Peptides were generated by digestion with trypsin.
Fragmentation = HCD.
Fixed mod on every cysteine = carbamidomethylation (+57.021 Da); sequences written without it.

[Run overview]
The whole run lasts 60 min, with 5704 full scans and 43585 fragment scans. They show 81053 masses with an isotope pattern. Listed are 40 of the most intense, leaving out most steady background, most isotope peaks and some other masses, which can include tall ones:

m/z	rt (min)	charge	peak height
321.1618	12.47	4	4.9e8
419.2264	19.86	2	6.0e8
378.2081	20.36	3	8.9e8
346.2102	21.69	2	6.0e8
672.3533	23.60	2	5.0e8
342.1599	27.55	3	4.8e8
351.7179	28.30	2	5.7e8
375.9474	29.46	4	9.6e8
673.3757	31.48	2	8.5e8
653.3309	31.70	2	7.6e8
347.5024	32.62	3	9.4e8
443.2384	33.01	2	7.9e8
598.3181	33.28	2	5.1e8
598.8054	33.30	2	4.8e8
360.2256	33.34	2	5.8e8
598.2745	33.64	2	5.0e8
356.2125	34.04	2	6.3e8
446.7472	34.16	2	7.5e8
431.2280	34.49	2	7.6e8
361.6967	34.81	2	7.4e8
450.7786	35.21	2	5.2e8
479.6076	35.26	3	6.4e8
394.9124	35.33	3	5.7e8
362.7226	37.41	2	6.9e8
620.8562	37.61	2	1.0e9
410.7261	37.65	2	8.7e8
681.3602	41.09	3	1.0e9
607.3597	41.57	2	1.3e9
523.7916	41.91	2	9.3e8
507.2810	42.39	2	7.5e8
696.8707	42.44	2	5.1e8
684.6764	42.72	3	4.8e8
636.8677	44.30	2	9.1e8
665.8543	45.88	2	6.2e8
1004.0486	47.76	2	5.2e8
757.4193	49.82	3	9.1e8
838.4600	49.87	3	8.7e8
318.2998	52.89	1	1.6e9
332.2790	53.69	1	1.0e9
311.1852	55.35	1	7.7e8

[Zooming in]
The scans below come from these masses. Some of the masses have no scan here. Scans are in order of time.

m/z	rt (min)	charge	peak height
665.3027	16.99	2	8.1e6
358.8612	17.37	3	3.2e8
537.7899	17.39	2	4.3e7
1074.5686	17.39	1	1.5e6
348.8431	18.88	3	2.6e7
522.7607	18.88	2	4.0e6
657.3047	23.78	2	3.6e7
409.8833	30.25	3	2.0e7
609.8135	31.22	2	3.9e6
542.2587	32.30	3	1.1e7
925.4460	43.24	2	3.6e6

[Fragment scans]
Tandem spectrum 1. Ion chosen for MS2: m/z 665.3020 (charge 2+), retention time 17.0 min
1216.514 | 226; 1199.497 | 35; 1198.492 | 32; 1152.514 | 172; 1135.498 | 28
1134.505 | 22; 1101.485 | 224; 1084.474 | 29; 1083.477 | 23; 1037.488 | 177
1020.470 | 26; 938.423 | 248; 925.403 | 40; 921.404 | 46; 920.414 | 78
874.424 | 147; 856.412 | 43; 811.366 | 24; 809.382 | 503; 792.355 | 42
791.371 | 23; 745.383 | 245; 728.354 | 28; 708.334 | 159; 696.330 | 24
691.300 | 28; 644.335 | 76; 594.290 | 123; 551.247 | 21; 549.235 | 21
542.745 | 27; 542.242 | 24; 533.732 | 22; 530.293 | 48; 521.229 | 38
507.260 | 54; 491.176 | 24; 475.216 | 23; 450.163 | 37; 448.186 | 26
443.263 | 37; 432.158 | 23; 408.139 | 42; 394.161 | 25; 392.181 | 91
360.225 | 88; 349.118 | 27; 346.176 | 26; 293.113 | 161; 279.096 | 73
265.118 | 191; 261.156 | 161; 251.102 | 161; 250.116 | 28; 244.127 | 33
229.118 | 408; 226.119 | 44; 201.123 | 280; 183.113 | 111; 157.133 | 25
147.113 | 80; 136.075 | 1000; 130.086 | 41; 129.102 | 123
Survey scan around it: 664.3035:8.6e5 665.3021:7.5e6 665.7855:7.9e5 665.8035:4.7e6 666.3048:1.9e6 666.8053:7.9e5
Candidates, best first:
- IDYETNSM(+15.99)VNK, probability 0.99
Identified fragments:
1216.514 | 226 [y10+]; 1199.497 | 35 [y10-NH3+]; 1198.492 | 32 [n/a]; 1152.514 | 172 [y10-CH4SO+]; 1135.498 | 28 [n/a]
1134.505 | 22 [n/a]; 1101.485 | 224 [y9+]; 1084.474 | 29 [y9-H2O+ isotope]; 1083.477 | 23 [y9-H2O+]; 1037.488 | 177 [y9-CH4SO+]
1020.470 | 26 [n/a]; 938.423 | 248 [y8+]; 925.403 | 40 [n/a]; 921.404 | 46 [y8-NH3+]; 920.414 | 78 [y8-H2O+]
874.424 | 147 [y8-CH4SO+]; 856.412 | 43 [n/a]; 811.366 | 24 [n/a]; 809.382 | 503 [y7+]; 792.355 | 42 [y7-NH3+]
791.371 | 23 [y7-H2O+]; 745.383 | 245 [y7-CH4SO+]; 728.354 | 28 [n/a]; 708.334 | 159 [y6+]; 696.330 | 24 [n/a]
691.300 | 28 [n/a]; 644.335 | 76 [y6-CH4SO+]; 594.290 | 123 [y5+]; 551.247 | 21 [y9++]; 549.235 | 21 [n/a]
542.745 | 27 [y9-H2O++ isotope]; 542.242 | 24 [y9-H2O++]; 533.732 | 22 [n/a]; 530.293 | 48 [y5-CH4SO+]; 521.229 | 38 [b4+]
507.260 | 54 [y4+]; 491.176 | 24 [n/a]; 475.216 | 23 [n/a]; 450.163 | 37 [internal-TNSM(+15.99)]; 448.186 | 26 [internal-NSM(+15.99)V]
443.263 | 37 [y4-CH4SO+]; 432.158 | 23 [n/a]; 408.139 | 42 [internal-DYE]; 394.161 | 25 [internal-YET]; 392.181 | 91 [b3+]
360.225 | 88 [y3+]; 349.118 | 27 [internal-NSM(+15.99)]; 346.176 | 26 [n/a]; 293.113 | 161 [internal-YE]; 279.096 | 73 [internal-DY]
265.118 | 191 [internal-YE-CO]; 261.156 | 161 [y2+]; 251.102 | 161 [internal-DY-CO]; 250.116 | 28 [n/a]; 244.127 | 33 [y2-NH3+]
229.118 | 408 [b2+]; 226.119 | 44 [n/a]; 201.123 | 280 [a2+]; 183.113 | 111 [n/a]; 157.133 | 25 [n/a]
147.113 | 80 [y1+]; 136.075 | 1000 [imm(Y)]; 130.086 | 41 [y1-NH3+]; 129.102 | 123 [y1-H2O+]

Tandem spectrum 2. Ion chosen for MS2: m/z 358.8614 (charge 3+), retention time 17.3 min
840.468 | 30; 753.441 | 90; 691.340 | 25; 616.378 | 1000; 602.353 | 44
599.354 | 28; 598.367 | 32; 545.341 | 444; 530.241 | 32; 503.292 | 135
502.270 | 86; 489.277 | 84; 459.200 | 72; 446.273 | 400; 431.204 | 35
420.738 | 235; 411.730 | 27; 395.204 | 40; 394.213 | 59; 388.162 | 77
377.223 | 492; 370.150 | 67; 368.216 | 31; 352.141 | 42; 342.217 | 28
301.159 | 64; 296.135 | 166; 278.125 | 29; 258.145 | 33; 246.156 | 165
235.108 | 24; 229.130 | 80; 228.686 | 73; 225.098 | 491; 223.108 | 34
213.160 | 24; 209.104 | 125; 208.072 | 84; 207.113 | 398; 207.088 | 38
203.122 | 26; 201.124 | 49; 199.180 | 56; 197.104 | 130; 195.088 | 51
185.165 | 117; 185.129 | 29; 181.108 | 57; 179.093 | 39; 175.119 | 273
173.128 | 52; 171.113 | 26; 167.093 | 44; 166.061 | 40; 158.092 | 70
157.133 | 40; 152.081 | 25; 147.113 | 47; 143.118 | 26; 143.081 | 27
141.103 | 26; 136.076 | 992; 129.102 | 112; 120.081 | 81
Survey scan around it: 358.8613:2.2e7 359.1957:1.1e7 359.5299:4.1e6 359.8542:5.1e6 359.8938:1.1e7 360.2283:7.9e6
Candidates, best first:
- AYSHAVSLAR, probability 0.99
Identified fragments:
840.468 | 30 [y8+]; 753.441 | 90 [y7+]; 691.340 | 25 [n/a]; 616.378 | 1000 [y6+]; 602.353 | 44 [n/a]
599.354 | 28 [y6-NH3+]; 598.367 | 32 [y6-H2O+]; 545.341 | 444 [y5+]; 530.241 | 32 [b5+]; 503.292 | 135 [n/a]
502.270 | 86 [y9++]; 489.277 | 84 [n/a]; 459.200 | 72 [b4+]; 446.273 | 400 [y4+]; 431.204 | 35 [a4+]
420.738 | 235 [y8++]; 411.730 | 27 [y8-H2O++]; 395.204 | 40 [internal-SHAV]; 394.213 | 59 [n/a]; 388.162 | 77 [internal-YSH]
377.223 | 492 [y7++]; 370.150 | 67 [internal-YSH-H2O]; 368.216 | 31 [y7-H2O++]; 352.141 | 42 [n/a]; 342.217 | 28 [y3-NH3+]
301.159 | 64 [n/a]; 296.135 | 166 [internal-SHA]; 278.125 | 29 [internal-SHA-H2O]; 258.145 | 33 [internal-AVS]; 246.156 | 165 [y2+]
235.108 | 24 [b2+]; 229.130 | 80 [y2-NH3+]; 228.686 | 73 [n/a]; 225.098 | 491 [internal-SH]; 223.108 | 34 [n/a]
213.160 | 24 [n/a]; 209.104 | 125 [internal-HA]; 208.072 | 84 [n/a]; 207.113 | 398 [a2+]; 207.088 | 38 [internal-SH-H2O]
203.122 | 26 [n/a]; 201.124 | 49 [internal-SL]; 199.180 | 56 [n/a]; 197.104 | 130 [internal-SH-CO]; 195.088 | 51 [n/a]
185.165 | 117 [n/a]; 185.129 | 29 [internal-LA]; 181.108 | 57 [internal-HA-CO]; 179.093 | 39 [n/a]; 175.119 | 273 [y1+]
173.128 | 52 [internal-SL-CO]; 171.113 | 26 [internal-AV]; 167.093 | 44 [n/a]; 166.061 | 40 [n/a]; 158.092 | 70 [y1-NH3+]
157.133 | 40 [internal-LA-CO]; 152.081 | 25 [n/a]; 147.113 | 47 [n/a]; 143.118 | 26 [internal-AV-CO]; 143.081 | 27 [n/a]
141.103 | 26 [n/a]; 136.076 | 992 [imm(Y)]; 129.102 | 112 [n/a]; 120.081 | 81 [n/a]

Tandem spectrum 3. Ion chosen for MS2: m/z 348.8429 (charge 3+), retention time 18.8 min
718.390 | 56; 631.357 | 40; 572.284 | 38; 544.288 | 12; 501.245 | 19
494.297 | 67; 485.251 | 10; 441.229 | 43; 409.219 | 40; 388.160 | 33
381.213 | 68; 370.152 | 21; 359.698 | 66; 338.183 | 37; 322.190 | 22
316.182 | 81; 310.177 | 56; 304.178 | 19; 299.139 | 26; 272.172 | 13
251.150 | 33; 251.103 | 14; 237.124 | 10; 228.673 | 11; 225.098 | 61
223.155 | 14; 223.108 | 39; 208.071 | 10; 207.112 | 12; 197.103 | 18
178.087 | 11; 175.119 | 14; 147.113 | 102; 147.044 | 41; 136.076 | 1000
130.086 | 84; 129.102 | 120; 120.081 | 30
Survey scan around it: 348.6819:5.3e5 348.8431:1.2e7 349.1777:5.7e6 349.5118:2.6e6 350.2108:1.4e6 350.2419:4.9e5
Candidates, best first:
- YYSHLAYK, probability 0.99
Identified fragments:
718.390 | 56 [y6+]; 631.357 | 40 [y5+]; 572.284 | 38 [n/a]; 544.288 | 12 [n/a]; 501.245 | 19 [internal-YSHL]
494.297 | 67 [y4+]; 485.251 | 10 [internal-HLAY]; 441.229 | 43 [y7++]; 409.219 | 40 [internal-SHLA]; 388.160 | 33 [internal-YSH]
381.213 | 68 [y3+]; 370.152 | 21 [internal-YSH-H2O]; 359.698 | 66 [y6++]; 338.183 | 37 [internal-SHL]; 322.190 | 22 [internal-HLA]
316.182 | 81 [y5++]; 310.177 | 56 [y2+]; 304.178 | 19 [n/a]; 299.139 | 26 [a2+]; 272.172 | 13 [n/a]
251.150 | 33 [internal-HL]; 251.103 | 14 [internal-YS]; 237.124 | 10 [n/a]; 228.673 | 11 [n/a]; 225.098 | 61 [internal-SH]
223.155 | 14 [internal-HL-CO]; 223.108 | 39 [internal-YS-CO]; 208.071 | 10 [n/a]; 207.112 | 12 [n/a]; 197.103 | 18 [internal-SH-CO]
178.087 | 11 [n/a]; 175.119 | 14 [n/a]; 147.113 | 102 [y1+]; 147.044 | 41 [n/a]; 136.076 | 1000 [imm(Y)]
130.086 | 84 [y1-NH3+]; 129.102 | 120 [y1-H2O+]; 120.081 | 30 [n/a]

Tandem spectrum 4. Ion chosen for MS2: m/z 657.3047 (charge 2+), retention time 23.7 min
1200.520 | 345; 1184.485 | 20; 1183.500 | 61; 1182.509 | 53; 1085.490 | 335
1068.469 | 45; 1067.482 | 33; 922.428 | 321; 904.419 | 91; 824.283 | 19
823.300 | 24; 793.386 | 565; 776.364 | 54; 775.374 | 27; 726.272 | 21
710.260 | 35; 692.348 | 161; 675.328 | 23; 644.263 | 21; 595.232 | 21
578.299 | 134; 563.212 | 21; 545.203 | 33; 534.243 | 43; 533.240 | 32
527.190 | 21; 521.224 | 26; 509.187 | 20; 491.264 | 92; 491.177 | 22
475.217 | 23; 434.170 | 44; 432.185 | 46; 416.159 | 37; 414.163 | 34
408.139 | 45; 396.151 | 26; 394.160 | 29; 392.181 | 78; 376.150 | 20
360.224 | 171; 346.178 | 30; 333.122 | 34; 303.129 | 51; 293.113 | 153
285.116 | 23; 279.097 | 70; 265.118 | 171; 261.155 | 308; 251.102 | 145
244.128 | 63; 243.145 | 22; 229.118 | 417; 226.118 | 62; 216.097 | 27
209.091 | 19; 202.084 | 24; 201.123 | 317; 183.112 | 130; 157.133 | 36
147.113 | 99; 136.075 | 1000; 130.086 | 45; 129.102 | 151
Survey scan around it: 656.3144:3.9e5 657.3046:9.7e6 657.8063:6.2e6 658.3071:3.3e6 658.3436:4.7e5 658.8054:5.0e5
Against scan 1, this peptide measures about 15.99 Da lighter. Recurring here: that scan's b2+, b3+, b4+, y1+, y2+ and y3+. Shifted by that mass: that scan's y4+ to 491.264, y5+ to 578.299, y7+ to 793.386, y8+ to 922.428, y9+ to 1085.490.
Candidates, best first:
- IDYETNSMVNK, probability 0.99
Identified fragments:
1200.520 | 345 [y10+]; 1184.485 | 20 [n/a]; 1183.500 | 61 [y10-NH3+]; 1182.509 | 53 [y10-H2O+]; 1085.490 | 335 [y9+]
1068.469 | 45 [y9-NH3+]; 1067.482 | 33 [y9-H2O+]; 922.428 | 321 [y8+]; 904.419 | 91 [y8-H2O+]; 824.283 | 19 [n/a]
823.300 | 24 [n/a]; 793.386 | 565 [y7+]; 776.364 | 54 [y7-NH3+]; 775.374 | 27 [y7-H2O+]; 726.272 | 21 [n/a]
710.260 | 35 [n/a]; 692.348 | 161 [n/a]; 675.328 | 23 [n/a]; 644.263 | 21 [n/a]; 595.232 | 21 [n/a]
578.299 | 134 [y5+]; 563.212 | 21 [n/a]; 545.203 | 33 [n/a]; 534.243 | 43 [y9-H2O++]; 533.240 | 32 [n/a]
527.190 | 21 [n/a]; 521.224 | 26 [b4+]; 509.187 | 20 [internal-DYET]; 491.264 | 92 [y4+]; 491.177 | 22 [n/a]
475.217 | 23 [n/a]; 434.170 | 44 [internal-TNSM]; 432.185 | 46 [n/a]; 416.159 | 37 [n/a]; 414.163 | 34 [n/a]
408.139 | 45 [internal-DYE]; 396.151 | 26 [n/a]; 394.160 | 29 [internal-YET]; 392.181 | 78 [b3+]; 376.150 | 20 [internal-YET-H2O]
360.224 | 171 [y3+]; 346.178 | 30 [n/a]; 333.122 | 34 [internal-NSM]; 303.129 | 51 [internal-TNS]; 293.113 | 153 [internal-YE]
285.116 | 23 [n/a]; 279.097 | 70 [internal-DY]; 265.118 | 171 [internal-YE-CO]; 261.155 | 308 [y2+]; 251.102 | 145 [internal-DY-CO]
244.128 | 63 [y2-NH3+]; 243.145 | 22 [y2-H2O+]; 229.118 | 417 [b2+]; 226.118 | 62 [n/a]; 216.097 | 27 [internal-TN]
209.091 | 19 [n/a]; 202.084 | 24 [internal-NS]; 201.123 | 317 [a2+]; 183.112 | 130 [n/a]; 157.133 | 36 [n/a]
147.113 | 99 [y1+]; 136.075 | 1000 [imm(Y)]; 130.086 | 45 [y1-NH3+]; 129.102 | 151 [y1-H2O+]

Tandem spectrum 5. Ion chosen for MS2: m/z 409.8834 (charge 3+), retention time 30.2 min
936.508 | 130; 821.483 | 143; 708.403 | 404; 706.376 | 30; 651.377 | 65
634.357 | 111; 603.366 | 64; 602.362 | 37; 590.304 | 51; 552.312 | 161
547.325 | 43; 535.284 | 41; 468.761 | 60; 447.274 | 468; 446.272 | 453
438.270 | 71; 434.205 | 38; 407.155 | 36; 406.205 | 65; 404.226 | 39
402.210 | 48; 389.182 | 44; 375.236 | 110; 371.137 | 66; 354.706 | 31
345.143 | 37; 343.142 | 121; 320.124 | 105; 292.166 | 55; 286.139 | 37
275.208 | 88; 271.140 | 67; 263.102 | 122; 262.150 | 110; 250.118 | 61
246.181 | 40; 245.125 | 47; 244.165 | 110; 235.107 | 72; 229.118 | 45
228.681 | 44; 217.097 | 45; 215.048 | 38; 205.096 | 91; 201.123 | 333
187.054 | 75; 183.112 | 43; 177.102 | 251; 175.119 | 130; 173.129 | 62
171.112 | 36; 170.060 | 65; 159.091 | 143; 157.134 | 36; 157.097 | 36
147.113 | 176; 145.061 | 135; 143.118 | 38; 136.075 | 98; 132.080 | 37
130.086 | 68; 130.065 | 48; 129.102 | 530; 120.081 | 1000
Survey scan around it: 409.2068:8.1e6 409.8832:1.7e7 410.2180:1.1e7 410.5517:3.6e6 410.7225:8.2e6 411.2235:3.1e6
Candidates, best first:
- SGFDLGVNYKK, probability 0.99
Identified fragments:
936.508 | 130 [y8+]; 821.483 | 143 [y7+]; 708.403 | 404 [y6+]; 706.376 | 30 [n/a]; 651.377 | 65 [y5+]
634.357 | 111 [y5-NH3+]; 603.366 | 64 [n/a]; 602.362 | 37 [n/a]; 590.304 | 51 [n/a]; 552.312 | 161 [y4+]
547.325 | 43 [n/a]; 535.284 | 41 [y4-NH3+]; 468.761 | 60 [y8++]; 447.274 | 468 [n/a]; 446.272 | 453 [n/a]
438.270 | 71 [y3+]; 434.205 | 38 [internal-GVNY]; 407.155 | 36 [b4+]; 406.205 | 65 [internal-NYK]; 404.226 | 39 [n/a]
402.210 | 48 [n/a]; 389.182 | 44 [n/a]; 375.236 | 110 [n/a]; 371.137 | 66 [n/a]; 354.706 | 31 [y6++]
345.143 | 37 [n/a]; 343.142 | 121 [n/a]; 320.124 | 105 [internal-GFD]; 292.166 | 55 [n/a]; 286.139 | 37 [internal-DLG]
275.208 | 88 [y2+]; 271.140 | 67 [internal-GVN]; 263.102 | 122 [n/a]; 262.150 | 110 [n/a]; 250.118 | 61 [n/a]
246.181 | 40 [n/a]; 245.125 | 47 [n/a]; 244.165 | 110 [n/a]; 235.107 | 72 [n/a]; 229.118 | 45 [n/a]
228.681 | 44 [n/a]; 217.097 | 45 [n/a]; 215.048 | 38 [n/a]; 205.096 | 91 [n/a]; 201.123 | 333 [n/a]
187.054 | 75 [n/a]; 183.112 | 43 [n/a]; 177.102 | 251 [n/a]; 175.119 | 130 [n/a]; 173.129 | 62 [n/a]
171.112 | 36 [n/a]; 170.060 | 65 [n/a]; 159.091 | 143 [n/a]; 157.134 | 36 [n/a]; 157.097 | 36 [n/a]
147.113 | 176 [y1+]; 145.061 | 135 [b2+]; 143.118 | 38 [n/a]; 136.075 | 98 [imm(Y)]; 132.080 | 37 [n/a]
130.086 | 68 [y1-NH3+]; 130.065 | 48 [n/a]; 129.102 | 530 [y1-H2O+]; 120.081 | 1000 [imm(F)]

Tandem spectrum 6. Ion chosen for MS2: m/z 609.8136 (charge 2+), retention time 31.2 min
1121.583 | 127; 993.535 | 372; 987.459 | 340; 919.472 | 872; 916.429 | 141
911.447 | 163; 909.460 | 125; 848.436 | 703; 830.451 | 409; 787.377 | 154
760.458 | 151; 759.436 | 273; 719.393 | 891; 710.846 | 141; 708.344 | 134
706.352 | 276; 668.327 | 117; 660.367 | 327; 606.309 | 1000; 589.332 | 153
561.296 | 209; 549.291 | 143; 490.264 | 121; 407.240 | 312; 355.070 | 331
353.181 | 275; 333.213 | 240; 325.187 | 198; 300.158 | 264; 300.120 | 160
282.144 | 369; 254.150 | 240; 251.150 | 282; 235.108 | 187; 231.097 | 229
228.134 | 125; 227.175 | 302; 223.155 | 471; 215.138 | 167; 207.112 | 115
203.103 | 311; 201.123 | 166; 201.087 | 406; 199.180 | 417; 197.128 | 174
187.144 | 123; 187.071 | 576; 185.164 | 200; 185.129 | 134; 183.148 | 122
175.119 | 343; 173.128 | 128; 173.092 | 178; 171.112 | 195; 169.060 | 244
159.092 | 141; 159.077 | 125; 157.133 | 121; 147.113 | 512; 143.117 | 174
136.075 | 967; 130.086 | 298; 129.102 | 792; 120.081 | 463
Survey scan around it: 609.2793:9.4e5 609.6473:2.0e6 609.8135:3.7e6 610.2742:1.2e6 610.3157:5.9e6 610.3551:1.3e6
Candidates, best first:
- EGLAELGTDSVK, probability 0.99
Identified fragments:
1121.583 | 127 [n/a]; 993.535 | 372 [n/a]; 987.459 | 340 [n/a]; 919.472 | 872 [y9+]; 916.429 | 141 [n/a]
911.447 | 163 [n/a]; 909.460 | 125 [n/a]; 848.436 | 703 [y8+]; 830.451 | 409 [n/a]; 787.377 | 154 [n/a]
760.458 | 151 [n/a]; 759.436 | 273 [n/a]; 719.393 | 891 [y7+]; 710.846 | 141 [n/a]; 708.344 | 134 [n/a]
706.352 | 276 [n/a]; 668.327 | 117 [n/a]; 660.367 | 327 [n/a]; 606.309 | 1000 [y6+]; 589.332 | 153 [n/a]
561.296 | 209 [n/a]; 549.291 | 143 [y5+]; 490.264 | 121 [n/a]; 407.240 | 312 [n/a]; 355.070 | 331 [n/a]
353.181 | 275 [b4-H2O+]; 333.213 | 240 [y3+]; 325.187 | 198 [n/a]; 300.158 | 264 [b3+]; 300.120 | 160 [n/a]
282.144 | 369 [b3-H2O+]; 254.150 | 240 [n/a]; 251.150 | 282 [n/a]; 235.108 | 187 [n/a]; 231.097 | 229 [n/a]
228.134 | 125 [n/a]; 227.175 | 302 [n/a]; 223.155 | 471 [n/a]; 215.138 | 167 [n/a]; 207.112 | 115 [n/a]
203.103 | 311 [n/a]; 201.123 | 166 [n/a]; 201.087 | 406 [n/a]; 199.180 | 417 [n/a]; 197.128 | 174 [n/a]
187.144 | 123 [n/a]; 187.071 | 576 [b2+]; 185.164 | 200 [n/a]; 185.129 | 134 [n/a]; 183.148 | 122 [n/a]
175.119 | 343 [n/a]; 173.128 | 128 [n/a]; 173.092 | 178 [n/a]; 171.112 | 195 [n/a]; 169.060 | 244 [b2-H2O+]
159.092 | 141 [n/a]; 159.077 | 125 [a2+]; 157.133 | 121 [n/a]; 147.113 | 512 [y1+]; 143.117 | 174 [n/a]
136.075 | 967 [n/a]; 130.086 | 298 [y1-NH3+]; 129.102 | 792 [y1-H2O+]; 120.081 | 463 [n/a]

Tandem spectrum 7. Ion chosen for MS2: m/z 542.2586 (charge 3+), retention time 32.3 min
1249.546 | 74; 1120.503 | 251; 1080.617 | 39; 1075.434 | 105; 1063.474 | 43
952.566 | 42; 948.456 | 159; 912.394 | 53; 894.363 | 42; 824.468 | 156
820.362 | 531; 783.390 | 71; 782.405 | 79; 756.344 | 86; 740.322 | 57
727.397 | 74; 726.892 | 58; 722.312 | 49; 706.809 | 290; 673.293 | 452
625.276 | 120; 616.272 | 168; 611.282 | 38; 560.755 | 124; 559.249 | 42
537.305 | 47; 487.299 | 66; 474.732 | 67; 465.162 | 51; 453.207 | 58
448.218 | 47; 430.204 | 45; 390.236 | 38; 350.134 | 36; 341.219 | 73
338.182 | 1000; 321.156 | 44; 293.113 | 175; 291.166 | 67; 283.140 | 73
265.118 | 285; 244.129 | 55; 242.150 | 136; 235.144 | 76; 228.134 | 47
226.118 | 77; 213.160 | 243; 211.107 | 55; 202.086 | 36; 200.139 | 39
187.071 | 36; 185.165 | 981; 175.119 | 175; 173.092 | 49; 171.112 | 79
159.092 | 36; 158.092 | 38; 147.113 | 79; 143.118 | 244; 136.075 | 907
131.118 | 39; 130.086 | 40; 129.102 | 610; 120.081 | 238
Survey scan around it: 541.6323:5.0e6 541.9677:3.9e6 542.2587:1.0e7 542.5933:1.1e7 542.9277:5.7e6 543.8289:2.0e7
Candidates, best first:
- LVYEGDKFGYDYR, probability 0.99
Identified fragments:
1249.546 | 74 [y10+]; 1120.503 | 251 [y9+]; 1080.617 | 39 [n/a]; 1075.434 | 105 [n/a]; 1063.474 | 43 [y8+]
952.566 | 42 [n/a]; 948.456 | 159 [y7+]; 912.394 | 53 [n/a]; 894.363 | 42 [n/a]; 824.468 | 156 [n/a]
820.362 | 531 [y6+]; 783.390 | 71 [n/a]; 782.405 | 79 [n/a]; 756.344 | 86 [y12++]; 740.322 | 57 [n/a]
727.397 | 74 [n/a]; 726.892 | 58 [n/a]; 722.312 | 49 [n/a]; 706.809 | 290 [y11++]; 673.293 | 452 [y5+]
625.276 | 120 [y10++]; 616.272 | 168 [y4+]; 611.282 | 38 [n/a]; 560.755 | 124 [y9++]; 559.249 | 42 [n/a]
537.305 | 47 [n/a]; 487.299 | 66 [n/a]; 474.732 | 67 [y7++]; 465.162 | 51 [internal-YEGD]; 453.207 | 58 [y3+]
448.218 | 47 [internal-GDKF]; 430.204 | 45 [n/a]; 390.236 | 38 [n/a]; 350.134 | 36 [internal-YEG]; 341.219 | 73 [n/a]
338.182 | 1000 [y2+]; 321.156 | 44 [y2-NH3+]; 293.113 | 175 [internal-YE]; 291.166 | 67 [n/a]; 283.140 | 73 [n/a]
265.118 | 285 [internal-YE-CO]; 244.129 | 55 [internal-DK]; 242.150 | 136 [n/a]; 235.144 | 76 [n/a]; 228.134 | 47 [n/a]
226.118 | 77 [n/a]; 213.160 | 243 [b2+]; 211.107 | 55 [n/a]; 202.086 | 36 [n/a]; 200.139 | 39 [n/a]
187.071 | 36 [internal-EG]; 185.165 | 981 [a2+]; 175.119 | 175 [y1+]; 173.092 | 49 [n/a]; 171.112 | 79 [n/a]
159.092 | 36 [n/a]; 158.092 | 38 [y1-NH3+]; 147.113 | 79 [n/a]; 143.118 | 244 [n/a]; 136.075 | 907 [imm(Y)]
131.118 | 39 [n/a]; 130.086 | 40 [n/a]; 129.102 | 610 [n/a]; 120.081 | 238 [imm(F)]

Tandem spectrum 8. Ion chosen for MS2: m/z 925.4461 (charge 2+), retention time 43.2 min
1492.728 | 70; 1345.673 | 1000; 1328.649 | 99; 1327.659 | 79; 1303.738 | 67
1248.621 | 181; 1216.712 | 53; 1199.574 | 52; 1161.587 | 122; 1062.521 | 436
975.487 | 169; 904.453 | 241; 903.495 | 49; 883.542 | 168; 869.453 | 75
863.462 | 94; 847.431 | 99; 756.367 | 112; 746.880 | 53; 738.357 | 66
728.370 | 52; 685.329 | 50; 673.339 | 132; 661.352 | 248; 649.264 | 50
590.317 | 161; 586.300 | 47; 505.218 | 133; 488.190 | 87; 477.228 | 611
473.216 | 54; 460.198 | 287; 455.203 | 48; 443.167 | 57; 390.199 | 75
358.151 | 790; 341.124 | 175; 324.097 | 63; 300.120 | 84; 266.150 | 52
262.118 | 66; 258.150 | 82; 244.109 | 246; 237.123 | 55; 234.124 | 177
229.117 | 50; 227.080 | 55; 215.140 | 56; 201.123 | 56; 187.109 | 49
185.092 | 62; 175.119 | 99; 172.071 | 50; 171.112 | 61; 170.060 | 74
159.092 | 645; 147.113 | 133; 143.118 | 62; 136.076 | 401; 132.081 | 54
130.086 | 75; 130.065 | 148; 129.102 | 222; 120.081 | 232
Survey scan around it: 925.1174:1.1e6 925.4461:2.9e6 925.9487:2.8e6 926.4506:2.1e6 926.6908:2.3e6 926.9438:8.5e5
Candidates, best first:
- WGNFPSVSAGWAISNEK, probability 0.99
Identified fragments:
1492.728 | 70 [y14+]; 1345.673 | 1000 [y13+]; 1328.649 | 99 [y13-NH3+]; 1327.659 | 79 [y13-H2O+]; 1303.738 | 67 [n/a]
1248.621 | 181 [y12+]; 1216.712 | 53 [n/a]; 1199.574 | 52 [n/a]; 1161.587 | 122 [y11+]; 1062.521 | 436 [y10+]
975.487 | 169 [y9+]; 904.453 | 241 [y8+]; 903.495 | 49 [n/a]; 883.542 | 168 [n/a]; 869.453 | 75 [n/a]
863.462 | 94 [n/a]; 847.431 | 99 [y7+]; 756.367 | 112 [n/a]; 746.880 | 53 [y14++]; 738.357 | 66 [y14-NH3++]
728.370 | 52 [n/a]; 685.329 | 50 [n/a]; 673.339 | 132 [y13++]; 661.352 | 248 [y6+]; 649.264 | 50 [n/a]
590.317 | 161 [y5+]; 586.300 | 47 [n/a]; 505.218 | 133 [b4+]; 488.190 | 87 [b4-NH3+]; 477.228 | 611 [y4+]
473.216 | 54 [n/a]; 460.198 | 287 [y4-NH3+]; 455.203 | 48 [n/a]; 443.167 | 57 [n/a]; 390.199 | 75 [y3+]
358.151 | 790 [b3+]; 341.124 | 175 [b3-NH3+]; 324.097 | 63 [n/a]; 300.120 | 84 [n/a]; 266.150 | 52 [n/a]
262.118 | 66 [internal-NF]; 258.150 | 82 [n/a]; 244.109 | 246 [b2+]; 237.123 | 55 [n/a]; 234.124 | 177 [internal-NF-CO]
229.117 | 50 [n/a]; 227.080 | 55 [n/a]; 215.140 | 56 [n/a]; 201.123 | 56 [internal-IS]; 187.109 | 49 [internal-SV]
185.092 | 62 [internal-PS]; 175.119 | 99 [n/a]; 172.071 | 50 [internal-GN]; 171.112 | 61 [n/a]; 170.060 | 74 [n/a]
159.092 | 645 [imm(W)]; 147.113 | 133 [y1+]; 143.118 | 62 [n/a]; 136.076 | 401 [n/a]; 132.081 | 54 [n/a]
130.086 | 75 [y1-NH3+]; 130.065 | 148 [n/a]; 129.102 | 222 [y1-H2O+]; 120.081 | 232 [imm(F)]

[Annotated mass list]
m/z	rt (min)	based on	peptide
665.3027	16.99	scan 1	IDYETNSM(+15.99)VNK
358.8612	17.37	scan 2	AYSHAVSLAR
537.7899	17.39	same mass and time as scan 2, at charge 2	AYSHAVSLAR
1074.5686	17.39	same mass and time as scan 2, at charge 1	AYSHAVSLAR
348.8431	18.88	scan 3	YYSHLAYK
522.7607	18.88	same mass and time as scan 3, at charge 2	YYSHLAYK
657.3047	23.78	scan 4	IDYETNSMVNK
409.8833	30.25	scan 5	SGFDLGVNYKK
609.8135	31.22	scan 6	EGLAELGTDSVK
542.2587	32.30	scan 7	LVYEGDKFGYDYR
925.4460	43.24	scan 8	WGNFPSVSAGWAISNEK